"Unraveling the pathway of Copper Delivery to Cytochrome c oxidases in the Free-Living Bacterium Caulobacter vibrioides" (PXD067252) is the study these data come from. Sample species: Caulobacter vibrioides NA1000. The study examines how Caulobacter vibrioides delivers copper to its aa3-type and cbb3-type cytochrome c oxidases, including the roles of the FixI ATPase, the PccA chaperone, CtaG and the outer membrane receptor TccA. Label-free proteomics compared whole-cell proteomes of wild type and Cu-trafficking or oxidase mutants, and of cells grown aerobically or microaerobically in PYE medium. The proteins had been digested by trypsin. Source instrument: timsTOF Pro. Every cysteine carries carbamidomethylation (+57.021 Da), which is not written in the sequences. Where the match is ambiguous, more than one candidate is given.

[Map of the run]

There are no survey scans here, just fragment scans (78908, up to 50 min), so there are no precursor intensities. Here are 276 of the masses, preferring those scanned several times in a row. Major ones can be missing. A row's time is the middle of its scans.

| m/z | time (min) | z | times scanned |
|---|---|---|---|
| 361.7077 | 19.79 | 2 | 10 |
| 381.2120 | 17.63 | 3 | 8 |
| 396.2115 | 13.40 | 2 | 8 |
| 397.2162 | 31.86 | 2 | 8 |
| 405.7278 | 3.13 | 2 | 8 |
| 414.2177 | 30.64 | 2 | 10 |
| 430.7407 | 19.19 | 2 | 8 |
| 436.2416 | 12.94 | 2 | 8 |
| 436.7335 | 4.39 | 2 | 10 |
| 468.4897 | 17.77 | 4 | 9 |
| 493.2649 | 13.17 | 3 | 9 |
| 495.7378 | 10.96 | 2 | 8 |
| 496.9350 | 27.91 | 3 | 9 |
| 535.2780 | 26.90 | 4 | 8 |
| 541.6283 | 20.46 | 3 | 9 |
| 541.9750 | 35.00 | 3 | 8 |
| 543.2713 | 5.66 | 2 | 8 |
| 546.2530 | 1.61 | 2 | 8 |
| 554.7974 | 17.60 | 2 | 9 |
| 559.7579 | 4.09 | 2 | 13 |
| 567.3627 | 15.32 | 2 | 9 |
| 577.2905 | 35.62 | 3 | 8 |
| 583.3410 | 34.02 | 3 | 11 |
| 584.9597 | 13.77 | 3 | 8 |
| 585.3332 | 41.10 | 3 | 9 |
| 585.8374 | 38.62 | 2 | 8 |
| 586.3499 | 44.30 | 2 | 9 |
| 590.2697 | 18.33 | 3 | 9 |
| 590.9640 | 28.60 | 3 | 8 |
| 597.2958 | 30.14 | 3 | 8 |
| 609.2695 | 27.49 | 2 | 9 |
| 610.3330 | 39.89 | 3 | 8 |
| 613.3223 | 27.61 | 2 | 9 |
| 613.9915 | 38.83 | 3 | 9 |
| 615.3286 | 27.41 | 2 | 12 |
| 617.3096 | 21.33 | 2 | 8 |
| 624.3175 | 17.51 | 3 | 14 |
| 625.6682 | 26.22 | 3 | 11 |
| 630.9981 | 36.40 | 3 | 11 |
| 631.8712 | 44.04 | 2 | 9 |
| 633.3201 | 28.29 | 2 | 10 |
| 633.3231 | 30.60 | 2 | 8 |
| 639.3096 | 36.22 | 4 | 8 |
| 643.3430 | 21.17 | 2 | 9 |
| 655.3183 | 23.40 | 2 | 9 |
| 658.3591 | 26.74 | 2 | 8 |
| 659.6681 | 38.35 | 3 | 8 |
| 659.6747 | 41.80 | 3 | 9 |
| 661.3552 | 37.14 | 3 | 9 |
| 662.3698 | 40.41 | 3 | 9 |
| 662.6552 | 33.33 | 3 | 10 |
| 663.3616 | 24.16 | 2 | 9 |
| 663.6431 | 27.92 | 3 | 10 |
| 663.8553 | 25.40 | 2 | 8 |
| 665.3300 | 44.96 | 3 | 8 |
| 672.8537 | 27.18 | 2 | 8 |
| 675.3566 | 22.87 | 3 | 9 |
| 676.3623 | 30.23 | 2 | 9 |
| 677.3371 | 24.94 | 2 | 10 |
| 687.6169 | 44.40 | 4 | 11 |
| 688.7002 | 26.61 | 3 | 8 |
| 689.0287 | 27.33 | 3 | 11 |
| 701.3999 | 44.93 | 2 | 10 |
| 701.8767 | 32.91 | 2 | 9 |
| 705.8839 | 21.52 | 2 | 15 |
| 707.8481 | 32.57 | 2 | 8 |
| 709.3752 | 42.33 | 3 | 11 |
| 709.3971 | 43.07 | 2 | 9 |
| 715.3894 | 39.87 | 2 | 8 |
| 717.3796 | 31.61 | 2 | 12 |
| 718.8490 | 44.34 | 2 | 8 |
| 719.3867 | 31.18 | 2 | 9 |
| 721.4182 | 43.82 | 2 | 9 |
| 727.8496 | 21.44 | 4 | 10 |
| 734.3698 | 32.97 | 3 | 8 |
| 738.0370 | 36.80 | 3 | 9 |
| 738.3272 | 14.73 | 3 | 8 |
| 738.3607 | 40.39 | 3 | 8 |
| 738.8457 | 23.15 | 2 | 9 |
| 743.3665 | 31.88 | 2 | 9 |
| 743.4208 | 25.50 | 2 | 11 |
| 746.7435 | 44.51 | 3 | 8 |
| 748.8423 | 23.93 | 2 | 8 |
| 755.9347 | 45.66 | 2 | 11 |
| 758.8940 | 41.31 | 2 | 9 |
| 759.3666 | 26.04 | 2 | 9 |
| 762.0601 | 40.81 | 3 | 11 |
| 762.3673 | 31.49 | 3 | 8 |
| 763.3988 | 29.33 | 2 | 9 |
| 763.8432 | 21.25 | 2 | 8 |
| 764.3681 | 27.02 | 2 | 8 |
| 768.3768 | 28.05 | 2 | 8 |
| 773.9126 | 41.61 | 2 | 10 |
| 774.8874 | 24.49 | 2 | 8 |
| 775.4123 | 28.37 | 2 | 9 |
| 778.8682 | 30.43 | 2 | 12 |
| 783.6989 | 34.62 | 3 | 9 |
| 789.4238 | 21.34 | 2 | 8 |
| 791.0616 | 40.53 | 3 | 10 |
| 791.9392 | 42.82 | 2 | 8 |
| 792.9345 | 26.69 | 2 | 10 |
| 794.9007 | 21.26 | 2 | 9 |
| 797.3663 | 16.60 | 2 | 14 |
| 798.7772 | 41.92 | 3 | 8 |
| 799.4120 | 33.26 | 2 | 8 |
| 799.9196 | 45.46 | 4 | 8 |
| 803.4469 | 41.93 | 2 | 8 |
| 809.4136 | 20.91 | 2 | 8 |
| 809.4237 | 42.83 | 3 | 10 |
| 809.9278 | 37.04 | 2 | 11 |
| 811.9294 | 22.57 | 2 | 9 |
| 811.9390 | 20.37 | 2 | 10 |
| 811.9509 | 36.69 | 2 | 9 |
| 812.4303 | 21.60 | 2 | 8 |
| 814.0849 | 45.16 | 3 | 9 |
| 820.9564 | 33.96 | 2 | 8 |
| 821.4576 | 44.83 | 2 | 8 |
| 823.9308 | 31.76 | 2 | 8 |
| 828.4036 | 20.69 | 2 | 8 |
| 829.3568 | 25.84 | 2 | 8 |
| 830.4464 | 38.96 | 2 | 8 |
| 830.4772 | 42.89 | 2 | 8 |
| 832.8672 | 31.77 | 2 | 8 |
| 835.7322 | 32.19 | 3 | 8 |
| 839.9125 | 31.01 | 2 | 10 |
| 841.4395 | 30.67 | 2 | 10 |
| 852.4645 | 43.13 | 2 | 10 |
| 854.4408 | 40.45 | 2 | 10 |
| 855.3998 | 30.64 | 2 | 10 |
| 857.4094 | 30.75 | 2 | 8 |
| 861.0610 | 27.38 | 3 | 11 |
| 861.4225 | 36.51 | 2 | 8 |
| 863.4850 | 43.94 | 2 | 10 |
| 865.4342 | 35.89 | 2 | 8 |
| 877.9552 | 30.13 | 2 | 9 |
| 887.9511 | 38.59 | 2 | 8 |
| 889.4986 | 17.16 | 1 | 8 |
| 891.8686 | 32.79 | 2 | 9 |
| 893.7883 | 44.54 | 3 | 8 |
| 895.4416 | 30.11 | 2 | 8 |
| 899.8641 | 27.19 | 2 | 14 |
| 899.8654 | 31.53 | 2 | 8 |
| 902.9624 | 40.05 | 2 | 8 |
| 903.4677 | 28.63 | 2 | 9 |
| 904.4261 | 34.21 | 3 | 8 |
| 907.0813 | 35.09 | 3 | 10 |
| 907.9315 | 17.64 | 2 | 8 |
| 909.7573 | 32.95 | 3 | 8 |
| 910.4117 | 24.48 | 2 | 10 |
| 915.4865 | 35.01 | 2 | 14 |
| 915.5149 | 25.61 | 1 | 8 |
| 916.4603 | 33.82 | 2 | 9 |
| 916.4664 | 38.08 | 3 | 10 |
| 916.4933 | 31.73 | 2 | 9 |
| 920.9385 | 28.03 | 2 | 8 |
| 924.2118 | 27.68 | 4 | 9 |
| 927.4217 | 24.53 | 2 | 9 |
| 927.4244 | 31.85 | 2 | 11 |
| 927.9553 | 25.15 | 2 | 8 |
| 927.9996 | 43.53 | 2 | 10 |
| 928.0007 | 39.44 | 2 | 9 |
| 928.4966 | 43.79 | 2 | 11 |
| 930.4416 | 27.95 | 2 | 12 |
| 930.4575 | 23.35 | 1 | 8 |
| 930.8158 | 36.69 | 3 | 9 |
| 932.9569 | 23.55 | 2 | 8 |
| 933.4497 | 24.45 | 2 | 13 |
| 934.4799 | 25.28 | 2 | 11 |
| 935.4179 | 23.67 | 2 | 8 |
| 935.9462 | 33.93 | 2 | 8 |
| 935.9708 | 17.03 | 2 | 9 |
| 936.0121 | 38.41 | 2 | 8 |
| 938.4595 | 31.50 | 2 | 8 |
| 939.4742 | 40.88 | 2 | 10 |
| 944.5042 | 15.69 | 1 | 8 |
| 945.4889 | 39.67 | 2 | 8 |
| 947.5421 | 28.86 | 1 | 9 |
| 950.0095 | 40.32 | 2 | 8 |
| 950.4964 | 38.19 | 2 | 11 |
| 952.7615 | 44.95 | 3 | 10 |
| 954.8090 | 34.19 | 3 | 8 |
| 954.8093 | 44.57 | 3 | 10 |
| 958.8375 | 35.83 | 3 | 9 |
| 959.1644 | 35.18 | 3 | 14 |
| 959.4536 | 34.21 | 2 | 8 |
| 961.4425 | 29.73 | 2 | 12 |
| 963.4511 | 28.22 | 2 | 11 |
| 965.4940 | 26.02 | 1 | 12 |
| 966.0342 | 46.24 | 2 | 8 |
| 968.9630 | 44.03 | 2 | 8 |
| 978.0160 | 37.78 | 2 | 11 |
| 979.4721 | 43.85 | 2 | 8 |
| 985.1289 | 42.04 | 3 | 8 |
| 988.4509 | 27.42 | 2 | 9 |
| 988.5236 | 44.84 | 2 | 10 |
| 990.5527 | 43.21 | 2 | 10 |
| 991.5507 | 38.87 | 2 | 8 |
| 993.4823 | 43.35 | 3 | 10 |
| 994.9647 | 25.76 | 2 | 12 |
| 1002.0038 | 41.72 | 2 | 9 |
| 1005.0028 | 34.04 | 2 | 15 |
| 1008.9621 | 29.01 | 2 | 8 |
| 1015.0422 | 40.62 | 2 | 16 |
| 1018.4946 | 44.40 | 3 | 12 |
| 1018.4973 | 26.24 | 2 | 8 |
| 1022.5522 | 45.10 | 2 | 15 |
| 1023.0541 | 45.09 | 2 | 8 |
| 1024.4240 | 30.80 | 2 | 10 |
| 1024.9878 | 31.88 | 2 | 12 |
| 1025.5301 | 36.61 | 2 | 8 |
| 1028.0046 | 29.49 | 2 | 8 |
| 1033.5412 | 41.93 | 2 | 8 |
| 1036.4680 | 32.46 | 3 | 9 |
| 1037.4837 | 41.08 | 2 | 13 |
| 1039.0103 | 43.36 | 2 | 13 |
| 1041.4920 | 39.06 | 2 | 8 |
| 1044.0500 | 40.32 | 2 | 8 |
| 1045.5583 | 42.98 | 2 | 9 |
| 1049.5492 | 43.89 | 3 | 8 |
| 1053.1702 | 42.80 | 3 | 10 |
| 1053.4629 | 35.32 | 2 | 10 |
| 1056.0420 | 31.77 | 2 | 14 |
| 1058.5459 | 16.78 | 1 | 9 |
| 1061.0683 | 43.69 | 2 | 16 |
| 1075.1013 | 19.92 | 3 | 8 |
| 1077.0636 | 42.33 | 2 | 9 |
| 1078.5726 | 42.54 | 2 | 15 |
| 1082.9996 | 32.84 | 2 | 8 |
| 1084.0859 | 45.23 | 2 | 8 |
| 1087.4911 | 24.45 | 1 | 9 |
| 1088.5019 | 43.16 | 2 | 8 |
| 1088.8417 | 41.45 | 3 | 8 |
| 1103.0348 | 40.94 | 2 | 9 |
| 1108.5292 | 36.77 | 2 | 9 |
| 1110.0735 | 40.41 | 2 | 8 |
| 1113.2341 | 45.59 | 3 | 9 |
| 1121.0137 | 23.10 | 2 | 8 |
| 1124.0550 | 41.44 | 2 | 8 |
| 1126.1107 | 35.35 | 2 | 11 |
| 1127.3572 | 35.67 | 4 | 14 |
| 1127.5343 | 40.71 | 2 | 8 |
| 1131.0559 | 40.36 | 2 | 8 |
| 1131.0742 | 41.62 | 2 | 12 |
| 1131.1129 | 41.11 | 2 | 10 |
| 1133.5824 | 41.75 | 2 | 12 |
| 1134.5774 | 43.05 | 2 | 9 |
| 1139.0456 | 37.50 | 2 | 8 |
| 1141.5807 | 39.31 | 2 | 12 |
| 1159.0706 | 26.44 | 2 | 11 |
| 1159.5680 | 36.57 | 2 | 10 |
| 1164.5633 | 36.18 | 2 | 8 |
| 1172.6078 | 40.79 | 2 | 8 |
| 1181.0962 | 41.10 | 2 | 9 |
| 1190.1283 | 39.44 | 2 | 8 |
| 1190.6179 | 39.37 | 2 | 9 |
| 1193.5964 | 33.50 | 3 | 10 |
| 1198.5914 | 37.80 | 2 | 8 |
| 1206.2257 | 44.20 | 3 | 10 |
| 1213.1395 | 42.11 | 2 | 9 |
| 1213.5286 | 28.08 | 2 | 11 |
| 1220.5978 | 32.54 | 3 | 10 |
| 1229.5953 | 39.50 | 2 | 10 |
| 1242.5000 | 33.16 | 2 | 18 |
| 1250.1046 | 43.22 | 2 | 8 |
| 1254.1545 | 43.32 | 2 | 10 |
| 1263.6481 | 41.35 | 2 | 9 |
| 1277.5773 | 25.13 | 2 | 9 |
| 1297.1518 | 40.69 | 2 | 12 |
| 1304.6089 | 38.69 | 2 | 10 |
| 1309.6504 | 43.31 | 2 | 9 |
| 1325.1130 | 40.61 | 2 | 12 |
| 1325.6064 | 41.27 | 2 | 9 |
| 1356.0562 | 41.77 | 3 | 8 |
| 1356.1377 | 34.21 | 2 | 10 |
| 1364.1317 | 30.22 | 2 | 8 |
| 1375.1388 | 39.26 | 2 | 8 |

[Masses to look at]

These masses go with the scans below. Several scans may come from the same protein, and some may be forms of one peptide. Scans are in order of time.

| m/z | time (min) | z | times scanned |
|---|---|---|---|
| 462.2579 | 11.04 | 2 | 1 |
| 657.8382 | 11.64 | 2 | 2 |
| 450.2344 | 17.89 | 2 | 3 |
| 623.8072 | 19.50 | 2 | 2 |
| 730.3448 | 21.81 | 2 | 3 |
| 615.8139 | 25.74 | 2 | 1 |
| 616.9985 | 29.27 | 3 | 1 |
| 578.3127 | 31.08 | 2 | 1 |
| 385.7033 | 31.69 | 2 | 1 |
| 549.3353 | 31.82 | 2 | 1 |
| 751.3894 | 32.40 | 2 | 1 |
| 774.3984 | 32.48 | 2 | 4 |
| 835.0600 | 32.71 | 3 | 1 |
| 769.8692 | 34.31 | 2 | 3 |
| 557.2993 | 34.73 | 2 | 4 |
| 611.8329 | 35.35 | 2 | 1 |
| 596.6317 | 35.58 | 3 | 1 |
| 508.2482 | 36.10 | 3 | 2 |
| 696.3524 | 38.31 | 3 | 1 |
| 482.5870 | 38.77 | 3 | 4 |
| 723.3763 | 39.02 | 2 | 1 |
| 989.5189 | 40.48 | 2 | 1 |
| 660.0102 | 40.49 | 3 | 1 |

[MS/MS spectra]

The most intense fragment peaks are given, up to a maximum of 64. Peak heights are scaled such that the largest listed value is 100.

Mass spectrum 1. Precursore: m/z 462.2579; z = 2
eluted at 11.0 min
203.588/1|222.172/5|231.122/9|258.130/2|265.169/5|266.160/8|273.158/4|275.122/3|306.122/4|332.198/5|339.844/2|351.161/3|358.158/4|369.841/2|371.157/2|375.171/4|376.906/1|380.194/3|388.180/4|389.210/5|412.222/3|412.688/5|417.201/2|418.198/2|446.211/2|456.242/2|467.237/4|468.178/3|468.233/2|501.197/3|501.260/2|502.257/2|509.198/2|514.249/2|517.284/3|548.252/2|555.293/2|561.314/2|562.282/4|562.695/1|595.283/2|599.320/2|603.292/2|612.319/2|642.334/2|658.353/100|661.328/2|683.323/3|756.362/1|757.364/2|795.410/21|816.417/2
Assigned peaks: y_6 at 658.35, y_7 +H at 795.41, b_2 +KH at 266.16, y_7-H2O++ at 389.21, internal-PGES at 371.16
Assignment: KHPGESLR, probability 75% / anything else, probability 25%

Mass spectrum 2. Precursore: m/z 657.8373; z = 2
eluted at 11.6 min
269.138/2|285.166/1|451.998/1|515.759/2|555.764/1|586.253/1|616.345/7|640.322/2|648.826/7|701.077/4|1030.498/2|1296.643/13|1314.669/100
Assigned peaks: y_9 at 1030.50, y_9++ at 515.76, b_2 +QR at 285.17, p-H2O++ at 648.83, p at 1314.67
Assignment: QRPYVHASNSR, probability 60% / anything else, probability 40%

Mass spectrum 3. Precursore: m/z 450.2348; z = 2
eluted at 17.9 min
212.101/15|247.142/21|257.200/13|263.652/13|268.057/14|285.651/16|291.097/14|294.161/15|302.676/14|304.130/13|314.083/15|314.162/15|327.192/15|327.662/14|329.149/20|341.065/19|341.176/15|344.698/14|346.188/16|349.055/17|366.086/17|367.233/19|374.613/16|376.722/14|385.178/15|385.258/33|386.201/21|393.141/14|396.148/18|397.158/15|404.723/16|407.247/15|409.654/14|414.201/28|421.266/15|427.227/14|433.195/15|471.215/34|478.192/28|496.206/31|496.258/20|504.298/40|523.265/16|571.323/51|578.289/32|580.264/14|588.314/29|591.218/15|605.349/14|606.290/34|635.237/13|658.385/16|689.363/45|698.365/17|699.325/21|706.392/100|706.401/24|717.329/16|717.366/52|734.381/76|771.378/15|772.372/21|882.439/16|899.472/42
Assigned peaks: y_2 +YF at 329.15, y_6 at 771.38, b_2 +KK at 257.20, b_3 +Q at 385.26, b_5 +EG at 571.32, b_6 +Y at 734.38, b_6-NH3 at 717.37, a_6 at 706.39, p at 899.47
Assignment: KKQEGYF, probability 95%

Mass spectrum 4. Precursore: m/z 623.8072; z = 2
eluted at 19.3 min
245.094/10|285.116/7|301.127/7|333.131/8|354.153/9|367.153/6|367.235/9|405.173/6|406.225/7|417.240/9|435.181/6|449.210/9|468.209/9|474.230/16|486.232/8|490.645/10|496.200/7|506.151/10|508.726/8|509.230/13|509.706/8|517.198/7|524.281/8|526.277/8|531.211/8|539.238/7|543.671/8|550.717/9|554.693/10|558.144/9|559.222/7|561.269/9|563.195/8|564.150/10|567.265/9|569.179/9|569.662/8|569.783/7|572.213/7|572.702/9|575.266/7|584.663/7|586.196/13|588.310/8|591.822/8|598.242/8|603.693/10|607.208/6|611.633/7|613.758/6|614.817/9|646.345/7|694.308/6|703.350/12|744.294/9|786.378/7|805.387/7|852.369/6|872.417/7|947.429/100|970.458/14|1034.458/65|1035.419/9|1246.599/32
Assigned peaks: y_6 at 588.31, y_7 +D at 703.35, y_9 +PM(ox) at 947.43, y_10 +S at 1034.46, y_8-CH4SO at 786.38, y_10-CH4SO at 970.46, y_10-H2O++ at 508.73, b_5-H2O at 526.28
Assignment: VISPM(ox)DGTPASR, probability 90%

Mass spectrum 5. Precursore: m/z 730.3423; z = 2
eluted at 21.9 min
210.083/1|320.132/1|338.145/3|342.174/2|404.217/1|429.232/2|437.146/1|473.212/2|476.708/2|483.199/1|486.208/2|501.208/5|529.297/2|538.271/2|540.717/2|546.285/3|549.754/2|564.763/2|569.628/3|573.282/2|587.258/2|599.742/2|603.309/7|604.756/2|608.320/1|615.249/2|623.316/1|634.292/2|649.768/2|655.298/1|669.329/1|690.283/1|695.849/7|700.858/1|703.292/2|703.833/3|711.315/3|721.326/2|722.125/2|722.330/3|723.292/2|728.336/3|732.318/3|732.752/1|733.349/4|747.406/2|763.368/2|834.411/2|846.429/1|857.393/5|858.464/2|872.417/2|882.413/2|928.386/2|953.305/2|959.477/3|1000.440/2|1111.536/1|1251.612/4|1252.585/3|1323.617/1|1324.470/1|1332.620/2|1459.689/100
Assigned peaks: y_5 at 603.31, y_8 +NLE at 959.48, b_3 +HAE at 338.15, b_4 +Y at 501.21, b_5 +N at 615.25, b_6 +L at 728.34, b_3-H2O at 320.13, b_4-H2O at 483.20, b_6-NH3 at 711.32, a_4 at 473.21, a_5 at 587.26
Assignment: HAEYNLEPETTR, probability 90%

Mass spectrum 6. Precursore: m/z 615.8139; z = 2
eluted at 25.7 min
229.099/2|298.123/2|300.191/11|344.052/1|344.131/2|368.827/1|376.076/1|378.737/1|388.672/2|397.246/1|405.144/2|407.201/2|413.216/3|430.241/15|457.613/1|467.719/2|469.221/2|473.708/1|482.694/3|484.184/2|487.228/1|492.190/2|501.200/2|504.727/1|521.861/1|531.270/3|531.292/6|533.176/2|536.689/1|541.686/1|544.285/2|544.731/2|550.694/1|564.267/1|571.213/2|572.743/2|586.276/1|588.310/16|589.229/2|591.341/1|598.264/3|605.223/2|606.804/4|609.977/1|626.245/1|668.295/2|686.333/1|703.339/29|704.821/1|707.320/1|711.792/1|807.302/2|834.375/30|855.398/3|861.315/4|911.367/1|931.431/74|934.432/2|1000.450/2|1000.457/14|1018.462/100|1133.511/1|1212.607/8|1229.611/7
Against scan 4, the neutral mass is about 15.99 Da lighter. Shared peaks include that scan's y_6 and y_7. Moved by the same mass: that scan's y_9 to 931.43, y_10 to 1018.46.
Assigned peaks: y_4 at 430.24, y_5 +T at 531.29, y_6 +G at 588.31, y_7 +D at 703.34, y_8 +M at 834.38, y_9 +P at 931.43, y_10 +S at 1018.46, b_3 +VIS at 300.19, b_4 +P at 397.25, y_4-NH3 at 413.22, y_10-H2O at 1000.45, p-H2O++ at 606.80, internal-PM at 229.10, internal-MDGT at 405.14
Assignment: VISPMDGTPASR, probability 99%

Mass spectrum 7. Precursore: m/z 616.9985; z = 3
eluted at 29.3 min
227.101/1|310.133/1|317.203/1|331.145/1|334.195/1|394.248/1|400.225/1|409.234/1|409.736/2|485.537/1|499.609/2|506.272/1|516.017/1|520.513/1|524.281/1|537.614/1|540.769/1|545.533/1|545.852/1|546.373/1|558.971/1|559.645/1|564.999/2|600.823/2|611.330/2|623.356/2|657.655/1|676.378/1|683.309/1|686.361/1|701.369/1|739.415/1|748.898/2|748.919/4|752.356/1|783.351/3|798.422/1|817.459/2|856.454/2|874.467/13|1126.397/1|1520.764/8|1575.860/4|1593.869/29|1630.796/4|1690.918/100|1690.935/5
Assigned peaks: y_5 at 676.38, y_7 +PT at 874.47, y_11++ at 600.82, y_14++ +PAK at 748.92, y_15 +P at 1593.87, y_16 +P at 1690.92, b_9 at 817.46, b_9++ at 409.23, y_7-H2O at 856.45, y_15-H2O at 1575.86, b_9-H2O++ at 400.23, p-NH3+++ at 611.33, internal-PPAK at 394.25
Assignment: ASPPPAKPASAPTEITWK, probability 90%

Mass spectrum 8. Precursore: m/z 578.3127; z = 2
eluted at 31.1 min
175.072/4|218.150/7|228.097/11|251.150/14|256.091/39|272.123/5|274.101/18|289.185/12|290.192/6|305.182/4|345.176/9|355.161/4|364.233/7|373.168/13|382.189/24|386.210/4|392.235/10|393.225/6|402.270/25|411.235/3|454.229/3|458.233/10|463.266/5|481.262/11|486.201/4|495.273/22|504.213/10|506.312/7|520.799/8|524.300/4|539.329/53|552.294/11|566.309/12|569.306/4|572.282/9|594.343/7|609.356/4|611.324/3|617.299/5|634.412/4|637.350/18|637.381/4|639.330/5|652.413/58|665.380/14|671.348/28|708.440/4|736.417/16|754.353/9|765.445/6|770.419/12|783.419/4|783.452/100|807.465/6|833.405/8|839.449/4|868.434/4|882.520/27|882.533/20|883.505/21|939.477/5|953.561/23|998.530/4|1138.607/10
Assigned peaks: y_2 +AK at 218.15, y_3 +A at 289.19, y_4 +L at 402.27, y_5 +H at 539.33, y_6 +L at 652.41, y_7 +M at 783.45, y_7++ at 392.24, y_8 +V at 882.52, y_9 +A at 953.56, y_10++ +S at 520.80, b_3 +DSA at 274.10, b_4 +V at 373.17, b_5 +M at 504.21, b_6 +L at 617.30, b_7 +H at 754.35, b_3-H2O at 256.09, b_4-H2O at 355.16, b_5-H2O at 486.20, a_2 at 175.07, a_4 at 345.18, p-H2O++ at 569.31, internal-LH at 251.15, internal-LHL at 364.23, internal-MLH at 382.19, internal-HLAA at 393.23, internal-MLHL at 495.27
Assignment: DSAVMLHLAAK, probability 99%
Likely interfering peptide: GVDLVVNPGER/2 at m/z 577.81, with b_3 at 272.12, y_4 at 458.23, y_6 at 671.35, y_7 at 770.42, y_9 at 998.53

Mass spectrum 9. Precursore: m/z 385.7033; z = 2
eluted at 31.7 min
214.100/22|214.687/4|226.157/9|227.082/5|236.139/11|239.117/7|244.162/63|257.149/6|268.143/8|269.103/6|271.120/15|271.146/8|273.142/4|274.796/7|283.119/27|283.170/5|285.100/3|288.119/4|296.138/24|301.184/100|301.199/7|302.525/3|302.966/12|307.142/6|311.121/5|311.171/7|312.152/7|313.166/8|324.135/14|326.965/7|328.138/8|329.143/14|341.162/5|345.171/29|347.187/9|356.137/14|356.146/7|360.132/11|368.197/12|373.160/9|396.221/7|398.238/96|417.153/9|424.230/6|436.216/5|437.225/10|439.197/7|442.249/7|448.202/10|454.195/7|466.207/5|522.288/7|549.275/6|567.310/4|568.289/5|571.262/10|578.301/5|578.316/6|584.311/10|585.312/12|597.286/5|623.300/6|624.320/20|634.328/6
Assigned peaks: none made
Assignment: unassigned

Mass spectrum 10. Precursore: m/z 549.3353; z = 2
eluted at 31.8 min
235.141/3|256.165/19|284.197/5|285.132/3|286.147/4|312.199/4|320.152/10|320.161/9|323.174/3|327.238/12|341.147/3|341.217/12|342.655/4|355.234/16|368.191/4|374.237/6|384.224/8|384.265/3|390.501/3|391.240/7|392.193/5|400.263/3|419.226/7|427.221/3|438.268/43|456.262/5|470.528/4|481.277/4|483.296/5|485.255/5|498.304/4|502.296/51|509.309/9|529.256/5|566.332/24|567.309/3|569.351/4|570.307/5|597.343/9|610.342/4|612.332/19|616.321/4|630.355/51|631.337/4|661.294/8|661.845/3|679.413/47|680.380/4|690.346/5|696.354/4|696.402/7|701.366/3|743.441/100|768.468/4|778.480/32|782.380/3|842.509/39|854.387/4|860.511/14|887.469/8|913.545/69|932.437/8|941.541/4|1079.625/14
Assigned peaks: y_4 at 374.24, y_6 +AG at 502.30, y_7 +Q at 630.36, y_8 +L at 743.44, y_9 +V at 842.51, y_10 +A at 913.55, b_3 +AIA at 256.17, b_4 +V at 355.23, a_4 at 327.24, internal-IAV at 284.20
Assignment: AIAVLQAGGVAK, probability 99%
Likely interfering peptide: GVYVLGAPPPK/2 at m/z 549.32, with b_3 at 320.16, y_3 at 341.22, b_4 at 419.23, y_4 at 438.27, y_5 at 509.31, y_6 at 566.33, y_7 at 679.41, y_8 at 778.48, y_9 at 941.54

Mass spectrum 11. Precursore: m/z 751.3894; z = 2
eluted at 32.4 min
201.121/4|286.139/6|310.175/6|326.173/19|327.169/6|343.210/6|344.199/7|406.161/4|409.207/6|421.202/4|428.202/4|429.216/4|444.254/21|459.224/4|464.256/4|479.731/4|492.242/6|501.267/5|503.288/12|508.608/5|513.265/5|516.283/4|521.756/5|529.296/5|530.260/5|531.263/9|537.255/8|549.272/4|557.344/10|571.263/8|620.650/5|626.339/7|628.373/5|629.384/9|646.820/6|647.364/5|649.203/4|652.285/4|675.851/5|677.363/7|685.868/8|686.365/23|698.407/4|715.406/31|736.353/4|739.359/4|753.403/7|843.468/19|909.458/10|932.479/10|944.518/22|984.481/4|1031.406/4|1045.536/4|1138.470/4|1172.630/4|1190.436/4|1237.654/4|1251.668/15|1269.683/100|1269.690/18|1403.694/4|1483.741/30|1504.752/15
Assigned peaks: y_3 +PAR at 343.21, y_4 +T at 444.25, y_5 +I at 557.34, y_6 +A at 628.37, y_7 +S at 715.41, y_8 +Q at 843.47, y_9 +T at 944.52, y_11 +DL at 1172.63, y_12 +P at 1269.68, y_13++ +T at 685.87, y_12-H2O at 1251.67, y_12-H2O++ at 626.34, y_13-NH3++ at 677.36, internal-PDL at 326.17
Assignment: MTPDLTQSAITPAR, probability 99%

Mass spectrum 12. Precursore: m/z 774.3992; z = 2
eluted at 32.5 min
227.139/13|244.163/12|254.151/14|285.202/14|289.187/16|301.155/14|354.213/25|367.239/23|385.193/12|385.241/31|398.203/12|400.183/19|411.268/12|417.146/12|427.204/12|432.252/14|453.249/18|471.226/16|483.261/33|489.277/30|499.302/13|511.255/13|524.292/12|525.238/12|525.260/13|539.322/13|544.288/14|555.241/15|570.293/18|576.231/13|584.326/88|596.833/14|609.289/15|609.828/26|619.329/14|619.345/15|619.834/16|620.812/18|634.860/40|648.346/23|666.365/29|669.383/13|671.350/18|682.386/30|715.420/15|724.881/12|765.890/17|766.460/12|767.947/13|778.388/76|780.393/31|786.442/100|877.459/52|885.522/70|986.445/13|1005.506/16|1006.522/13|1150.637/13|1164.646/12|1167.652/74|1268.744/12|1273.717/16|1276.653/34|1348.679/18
Assigned peaks: y_4 at 432.25, y_5 +G at 489.28, y_8 +MSA at 778.39, y_9 +V at 877.46, y_10 +Q at 1005.51, y_13 +GDV at 1276.65, y_11-NH3++ at 544.29, b_3-H2O at 254.15, b_6-H2O at 525.26, a_3 at 244.16, p-NH3++ at 765.89
Assignment: TVAGDVQVMSAGSGIR, probability 90%

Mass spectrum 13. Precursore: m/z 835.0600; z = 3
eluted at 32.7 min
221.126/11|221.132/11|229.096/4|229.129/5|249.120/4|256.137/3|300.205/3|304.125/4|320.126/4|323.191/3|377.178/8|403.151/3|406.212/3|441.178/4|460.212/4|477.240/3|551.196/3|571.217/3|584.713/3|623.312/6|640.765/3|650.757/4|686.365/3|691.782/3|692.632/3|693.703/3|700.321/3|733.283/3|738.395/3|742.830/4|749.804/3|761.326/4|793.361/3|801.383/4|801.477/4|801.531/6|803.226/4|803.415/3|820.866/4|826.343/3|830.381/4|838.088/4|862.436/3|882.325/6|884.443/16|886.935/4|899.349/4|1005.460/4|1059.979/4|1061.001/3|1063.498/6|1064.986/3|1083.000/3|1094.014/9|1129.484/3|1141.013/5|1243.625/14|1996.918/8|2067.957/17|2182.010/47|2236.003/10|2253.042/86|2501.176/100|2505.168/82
Assigned peaks: none made
Assignment: none found
A peptide near this m/z would explain some peaks: TFAGGADDYMTKPFHKDEMIAR/3 at m/z 834.39, with y_10 at 1243.63, y_16 at 1996.92, y_17 at 2067.96, y_19 at 2182.01, y_20 at 2253.04

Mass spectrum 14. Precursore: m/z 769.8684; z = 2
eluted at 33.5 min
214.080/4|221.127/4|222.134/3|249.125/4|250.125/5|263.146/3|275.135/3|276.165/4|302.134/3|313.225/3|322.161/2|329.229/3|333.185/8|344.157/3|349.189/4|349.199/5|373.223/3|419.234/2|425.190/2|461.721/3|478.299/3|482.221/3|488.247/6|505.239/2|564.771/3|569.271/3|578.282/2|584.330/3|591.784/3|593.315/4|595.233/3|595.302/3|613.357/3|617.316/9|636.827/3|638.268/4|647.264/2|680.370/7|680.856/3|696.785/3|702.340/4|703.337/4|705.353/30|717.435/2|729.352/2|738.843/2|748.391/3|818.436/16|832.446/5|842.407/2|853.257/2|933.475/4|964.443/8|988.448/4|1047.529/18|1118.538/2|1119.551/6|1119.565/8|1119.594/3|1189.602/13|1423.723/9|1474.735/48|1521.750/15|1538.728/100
Assigned peaks: y_4 at 593.32, y_7++ +VDD at 461.72, y_9++ +IM(ox) at 591.78, y_12 +GAL at 1423.72, y_12-H2O++ at 703.34, p at 1538.73
Assignment: DGALIM(ox)VDDDRFR, probability 90%

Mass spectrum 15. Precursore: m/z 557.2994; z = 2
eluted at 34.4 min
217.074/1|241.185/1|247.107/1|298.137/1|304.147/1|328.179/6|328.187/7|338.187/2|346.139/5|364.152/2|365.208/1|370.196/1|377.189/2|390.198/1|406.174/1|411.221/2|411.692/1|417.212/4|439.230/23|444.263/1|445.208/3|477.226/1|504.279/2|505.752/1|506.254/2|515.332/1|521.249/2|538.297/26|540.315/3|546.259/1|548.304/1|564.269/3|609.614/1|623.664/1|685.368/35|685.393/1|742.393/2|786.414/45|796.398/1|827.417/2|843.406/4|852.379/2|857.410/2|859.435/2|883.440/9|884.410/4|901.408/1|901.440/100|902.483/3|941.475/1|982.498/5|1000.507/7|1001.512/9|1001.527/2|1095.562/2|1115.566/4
Assigned peaks: y_3 +TYR at 439.23, y_4 +V at 538.30, y_5 +F at 685.37, y_6 +T at 786.41, y_7 +D at 901.44, y_8 +V at 1000.51, b_3 +LVD at 328.19, y_7-NH3 at 884.41, y_8-H2O at 982.50, b_4-H2O at 411.22, internal-DTF-H2O at 346.14, internal-DTF at 364.15
Assignment: LVDTFVTYR, probability 99%

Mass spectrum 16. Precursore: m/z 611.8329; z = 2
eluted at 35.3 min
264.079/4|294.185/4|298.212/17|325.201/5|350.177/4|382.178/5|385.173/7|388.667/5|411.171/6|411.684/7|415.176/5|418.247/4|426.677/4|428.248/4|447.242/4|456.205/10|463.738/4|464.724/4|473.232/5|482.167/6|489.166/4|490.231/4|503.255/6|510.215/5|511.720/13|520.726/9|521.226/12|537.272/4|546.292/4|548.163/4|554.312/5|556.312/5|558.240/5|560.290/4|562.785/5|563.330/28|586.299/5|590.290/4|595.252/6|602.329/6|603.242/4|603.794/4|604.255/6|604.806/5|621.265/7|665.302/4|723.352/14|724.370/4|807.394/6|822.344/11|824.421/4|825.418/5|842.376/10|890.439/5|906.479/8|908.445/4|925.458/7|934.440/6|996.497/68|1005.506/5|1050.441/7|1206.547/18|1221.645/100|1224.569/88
Assigned peaks: y_5 at 563.33, y_6 +C at 723.35, y_7 +T at 824.42, y_8 +T at 925.46, y_9 +A at 996.50, b_3 +LIA at 298.21, y_3-NH3 at 418.25, y_7-NH3 at 807.39, y_8-NH3 at 908.45, y_9-NH3++ at 490.23, y_10-H2O++ at 546.29
Assignment: LIATTCGAFLR, probability 99%

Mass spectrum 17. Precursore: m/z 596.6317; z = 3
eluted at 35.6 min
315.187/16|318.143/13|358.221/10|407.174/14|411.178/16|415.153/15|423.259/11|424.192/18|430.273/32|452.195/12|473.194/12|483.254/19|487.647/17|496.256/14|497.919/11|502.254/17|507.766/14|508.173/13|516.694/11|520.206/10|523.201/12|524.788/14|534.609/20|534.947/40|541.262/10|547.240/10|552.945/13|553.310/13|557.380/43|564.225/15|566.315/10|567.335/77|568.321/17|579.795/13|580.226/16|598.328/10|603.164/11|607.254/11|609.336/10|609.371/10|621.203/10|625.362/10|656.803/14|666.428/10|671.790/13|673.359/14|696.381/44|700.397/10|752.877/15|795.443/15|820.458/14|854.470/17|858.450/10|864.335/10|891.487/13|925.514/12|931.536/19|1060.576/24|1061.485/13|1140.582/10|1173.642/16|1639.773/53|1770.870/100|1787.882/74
Assigned peaks: y_4 at 430.27, y_5 +H at 567.34, y_6 +E at 696.38, y_7 +V at 795.44, y_11++ at 598.33, y_14++ +GHD at 752.88, y_14+++ at 502.25, y_15+++ +P at 534.61, y_10-H2O++ at 524.79, p at 1787.88
Assignment: WPGHDEASLVEHVVGR, probability 90%

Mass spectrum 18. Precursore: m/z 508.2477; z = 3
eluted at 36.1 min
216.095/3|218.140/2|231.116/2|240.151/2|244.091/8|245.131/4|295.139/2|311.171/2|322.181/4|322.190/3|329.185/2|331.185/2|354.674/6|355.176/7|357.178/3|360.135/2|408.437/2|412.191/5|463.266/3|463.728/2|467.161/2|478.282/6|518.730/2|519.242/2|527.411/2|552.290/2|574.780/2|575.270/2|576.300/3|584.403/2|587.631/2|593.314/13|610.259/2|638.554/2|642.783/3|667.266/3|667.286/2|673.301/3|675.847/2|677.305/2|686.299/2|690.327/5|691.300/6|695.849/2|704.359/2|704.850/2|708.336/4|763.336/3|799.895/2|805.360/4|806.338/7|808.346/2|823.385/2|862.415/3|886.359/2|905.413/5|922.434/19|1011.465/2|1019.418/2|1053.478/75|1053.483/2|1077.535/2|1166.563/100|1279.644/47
Assigned peaks: y_2 +FR at 322.19, y_3 +R at 478.28, y_4 +D at 593.31, y_5 +D at 708.34, y_5++ at 354.67, y_6 +D at 823.39, y_6++ at 412.19, y_7 +V at 922.43, y_8 +M at 1053.48, y_9 +I at 1166.56, y_10 +L at 1279.64, y_11++ +A at 675.85, y_12++ +G at 704.36, b_3 +DGA at 244.09, b_4 +L at 357.18, y_4-NH3 at 576.30, y_5-H2O at 690.33, y_6-H2O at 805.36, y_6-NH3 at 806.34, y_7-NH3 at 905.41, y_8-NH3++ at 518.73, y_9-H2O++ at 574.78, y_9-NH3++ at 575.27, y_12-NH3++ at 695.85, a_3 at 216.10, internal-MV at 231.12, internal-IM at 245.13
Assignment: DGALIMVDDDRFR, probability 99%

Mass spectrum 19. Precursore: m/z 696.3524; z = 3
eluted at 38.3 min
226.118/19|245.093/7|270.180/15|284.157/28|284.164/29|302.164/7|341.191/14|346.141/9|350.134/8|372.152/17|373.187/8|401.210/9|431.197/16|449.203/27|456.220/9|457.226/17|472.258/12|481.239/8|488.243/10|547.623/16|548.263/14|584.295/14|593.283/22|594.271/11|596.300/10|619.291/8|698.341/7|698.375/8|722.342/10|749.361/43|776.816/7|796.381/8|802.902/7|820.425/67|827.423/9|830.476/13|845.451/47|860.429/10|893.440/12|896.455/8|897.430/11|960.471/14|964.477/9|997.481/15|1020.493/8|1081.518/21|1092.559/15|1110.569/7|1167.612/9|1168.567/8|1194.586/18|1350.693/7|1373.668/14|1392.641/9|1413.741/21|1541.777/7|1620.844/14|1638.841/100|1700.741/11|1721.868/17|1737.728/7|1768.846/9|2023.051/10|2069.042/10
Assigned peaks: none made
Assignment: unassigned

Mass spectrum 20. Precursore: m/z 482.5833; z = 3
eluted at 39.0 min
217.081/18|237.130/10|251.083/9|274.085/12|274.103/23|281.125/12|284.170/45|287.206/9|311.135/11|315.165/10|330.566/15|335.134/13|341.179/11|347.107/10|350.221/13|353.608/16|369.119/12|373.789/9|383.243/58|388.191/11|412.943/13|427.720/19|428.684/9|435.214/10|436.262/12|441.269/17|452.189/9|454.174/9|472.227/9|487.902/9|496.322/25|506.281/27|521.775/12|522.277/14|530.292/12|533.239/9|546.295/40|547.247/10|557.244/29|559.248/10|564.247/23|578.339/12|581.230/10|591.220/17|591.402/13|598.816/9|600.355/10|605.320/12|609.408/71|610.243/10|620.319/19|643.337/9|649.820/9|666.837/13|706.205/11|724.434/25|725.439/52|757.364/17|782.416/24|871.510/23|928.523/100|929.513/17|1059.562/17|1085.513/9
Assigned peaks: y_2 +HK at 284.17, y_3 +V at 383.24, y_4 +L at 496.32, y_5 +L at 609.41, y_6 +D at 724.43, y_7 +F at 871.51, y_7++ at 436.26, y_8 +G at 928.52, y_9 +M at 1059.56, y_9++ at 530.29, y_12++ +GSE at 666.84, y_9-NH3++ at 521.78, b_6-H2O at 557.24, internal-GSE at 274.10, internal-LVH at 350.22, internal-DLLV at 441.27, y_9-NH3++ 13C at 522.28
Assignment: IGSEMGFDLLVHK, probability 90%

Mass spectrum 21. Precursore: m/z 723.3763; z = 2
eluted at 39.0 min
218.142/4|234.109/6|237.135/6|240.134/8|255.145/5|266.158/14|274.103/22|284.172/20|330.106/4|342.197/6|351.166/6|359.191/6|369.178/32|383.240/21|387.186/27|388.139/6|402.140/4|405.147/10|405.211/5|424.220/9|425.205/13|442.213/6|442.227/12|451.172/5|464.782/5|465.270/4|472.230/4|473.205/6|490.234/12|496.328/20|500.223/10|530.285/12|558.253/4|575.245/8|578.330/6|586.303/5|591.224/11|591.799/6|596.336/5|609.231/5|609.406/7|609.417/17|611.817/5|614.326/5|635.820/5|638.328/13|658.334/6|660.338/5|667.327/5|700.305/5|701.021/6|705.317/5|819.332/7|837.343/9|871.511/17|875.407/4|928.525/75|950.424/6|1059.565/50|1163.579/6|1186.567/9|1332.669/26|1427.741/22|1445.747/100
Same neutral mass as scan 20, at another charge and at about the same time. Shared peaks include scan 20's y_2, y_3, y_4, y_5, y_7, y_8, y_9 and y_9++.
Assigned peaks: y_2 +HK at 284.17, y_3 +V at 383.24, y_4 +L at 496.33, y_5 +L at 609.41, y_7 +FD at 871.51, y_8 +G at 928.53, y_9 +M at 1059.57, y_9++ at 530.29, y_11++ +SE at 638.33, y_12 +G at 1332.67, b_4 at 387.19, b_6 +MG at 575.25, b_8 +FD at 837.34, b_9 +L at 950.42, y_10-NH3++ at 586.30, y_12-NH3++ at 658.33, b_3-H2O at 240.13, b_4-H2O at 369.18, b_5-H2O at 500.22, b_8-H2O at 819.33, a_4 at 359.19, p at 1445.75, internal-VH at 237.14, internal-GSE at 274.10
Assignment: IGSEMGFDLLVHK, probability 99%

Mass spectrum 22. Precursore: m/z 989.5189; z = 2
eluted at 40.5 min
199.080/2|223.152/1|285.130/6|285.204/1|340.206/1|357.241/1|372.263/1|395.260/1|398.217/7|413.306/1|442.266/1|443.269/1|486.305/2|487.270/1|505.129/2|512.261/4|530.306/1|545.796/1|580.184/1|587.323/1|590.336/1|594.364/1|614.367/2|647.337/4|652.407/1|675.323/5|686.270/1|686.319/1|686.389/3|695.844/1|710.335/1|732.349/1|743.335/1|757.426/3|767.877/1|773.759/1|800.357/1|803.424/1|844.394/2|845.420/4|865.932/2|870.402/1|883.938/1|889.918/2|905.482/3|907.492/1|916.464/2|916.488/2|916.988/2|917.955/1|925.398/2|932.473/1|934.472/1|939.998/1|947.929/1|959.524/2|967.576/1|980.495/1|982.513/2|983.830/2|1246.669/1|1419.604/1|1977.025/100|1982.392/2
Assigned peaks: y_4 at 486.31, y_6 +GA at 614.37, y_8 +YQ at 905.48, y_11 +LLD at 1246.67, b_2 +FH at 285.13, b_3 +L at 398.22, b_4 +N at 512.26, b_5 +Y at 675.32, b_6 +G at 732.35, b_7 +L at 845.42, p-H2O++ at 980.50
Assignment: FHLNYGLLDYQGATPLR, probability 99%

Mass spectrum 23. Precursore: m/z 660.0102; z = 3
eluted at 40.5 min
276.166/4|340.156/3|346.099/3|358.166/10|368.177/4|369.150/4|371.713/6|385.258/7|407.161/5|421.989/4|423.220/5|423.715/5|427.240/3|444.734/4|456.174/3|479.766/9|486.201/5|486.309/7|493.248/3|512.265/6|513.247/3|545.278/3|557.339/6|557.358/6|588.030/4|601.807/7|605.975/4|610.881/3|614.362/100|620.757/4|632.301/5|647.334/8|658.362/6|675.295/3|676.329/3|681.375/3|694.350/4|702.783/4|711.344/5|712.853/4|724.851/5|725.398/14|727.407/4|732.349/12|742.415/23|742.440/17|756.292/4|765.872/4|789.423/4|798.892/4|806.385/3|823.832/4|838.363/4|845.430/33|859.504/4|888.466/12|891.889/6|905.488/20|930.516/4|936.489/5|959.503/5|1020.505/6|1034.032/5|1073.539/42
Same neutral mass as scan 22, in a different charge state and at about the same time. The peaks in common include that scan's b_4, b_6, b_7, y_4, y_6 and y_8.
Assigned peaks: y_3 +PLR at 385.26, y_4 +T at 486.31, y_5 +A at 557.34, y_6 +G at 614.36, y_7 +Q at 742.42, y_7++ at 371.71, y_8 +Y at 905.49, y_9 +D at 1020.51, b_4 at 512.27, b_6 +YG at 732.35, b_7 +L at 845.43, b_7++ at 423.22, b_8++ +L at 479.77, b_9 +D at 1073.54, b_12++ +YQG at 711.34, y_7-NH3 at 725.40, y_8-NH3 at 888.47, y_8-NH3++ at 444.73, b_6-NH3++ at 358.17
Assignment: FHLNYGLLDYQGATPLR, probability 99%

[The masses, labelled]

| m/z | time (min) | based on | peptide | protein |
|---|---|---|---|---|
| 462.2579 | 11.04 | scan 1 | KHPGESLR (uncertain) | cysD, if the peptide is right |
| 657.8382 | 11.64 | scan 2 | QRPYVHASNSR (uncertain) | CC_0911, if the peptide is right |
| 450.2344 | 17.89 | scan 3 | KKQEGYF | cysD |
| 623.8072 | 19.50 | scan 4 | VISPM(ox)DGTPASR | Carboxy-terminal processing protease (A0A0H3CF90) |
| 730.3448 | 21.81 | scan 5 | HAEYNLEPETTR | CC_1473 |
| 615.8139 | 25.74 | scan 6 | VISPMDGTPASR | Carboxy-terminal processing protease (A0A0H3CF90) |
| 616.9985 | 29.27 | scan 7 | ASPPPAKPASAPTEITWK | CC_0911 |
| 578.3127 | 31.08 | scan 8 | DSAVMLHLAAK | cysD |
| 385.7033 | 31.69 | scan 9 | no label | - |
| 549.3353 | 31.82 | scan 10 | AIAVLQAGGVAK | Carboxy-terminal processing protease (A0A0H3CF90) |
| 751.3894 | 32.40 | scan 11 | MTPDLTQSAITPAR | cysD |
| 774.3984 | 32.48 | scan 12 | TVAGDVQVMSAGSGIR | CC_1473 |
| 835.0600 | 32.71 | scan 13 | no label | - |
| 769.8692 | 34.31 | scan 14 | DGALIM(ox)VDDDRFR | cysD |
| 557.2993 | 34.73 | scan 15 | LVDTFVTYR | CC_0911 |
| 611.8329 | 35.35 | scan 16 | LIATTCGAFLR | TetR-family transcriptional regulator (A0A0H3CDV3) |
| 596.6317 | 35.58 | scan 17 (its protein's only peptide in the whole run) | WPGHDEASLVEHVVGR | Conserved hypothetical membrane protein (A0A0H3C5T1) (rests on one peptide) |
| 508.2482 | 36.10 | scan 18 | DGALIMVDDDRFR | cysD |
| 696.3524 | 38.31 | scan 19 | no label | - |
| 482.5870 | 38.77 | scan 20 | IGSEMGFDLLVHK | cysD |
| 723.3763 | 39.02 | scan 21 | IGSEMGFDLLVHK | cysD |
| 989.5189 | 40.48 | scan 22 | FHLNYGLLDYQGATPLR | CC_0911 |
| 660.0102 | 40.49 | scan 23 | FHLNYGLLDYQGATPLR | CC_0911 |

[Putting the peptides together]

- Scans 3, 8, 11, 14, 18, 20 and 21: 5 peptides of Sulfate adenylyltransferase subunit 2 (cysD, Q9A881). These scans cover residues 1-14, 48-58, 88-100, 229-241 and 305-311 of its 311 residues. Scan 1 may belong here too.
- Scans 4, 6 and 10: 2 peptides of Carboxy-terminal processing protease (CCNA_03548, A0A0H3CF90). These scans cover residues 114-125 and 421-432 of its 464 residues.
- Scans 5 and 12: 2 peptides of Pirin-like protein CC_1473 (CC_1473, P58113). These scans cover residues 85-112 of its 232 residues.
- Scans 7, 15, 22 and 23: 3 peptides of Uncharacterized protein CC_0911 (CC_0911, P33976). These scans cover residues 101-118, 190-198 and 458-474 of its 493 residues. Scan 2 may belong here too.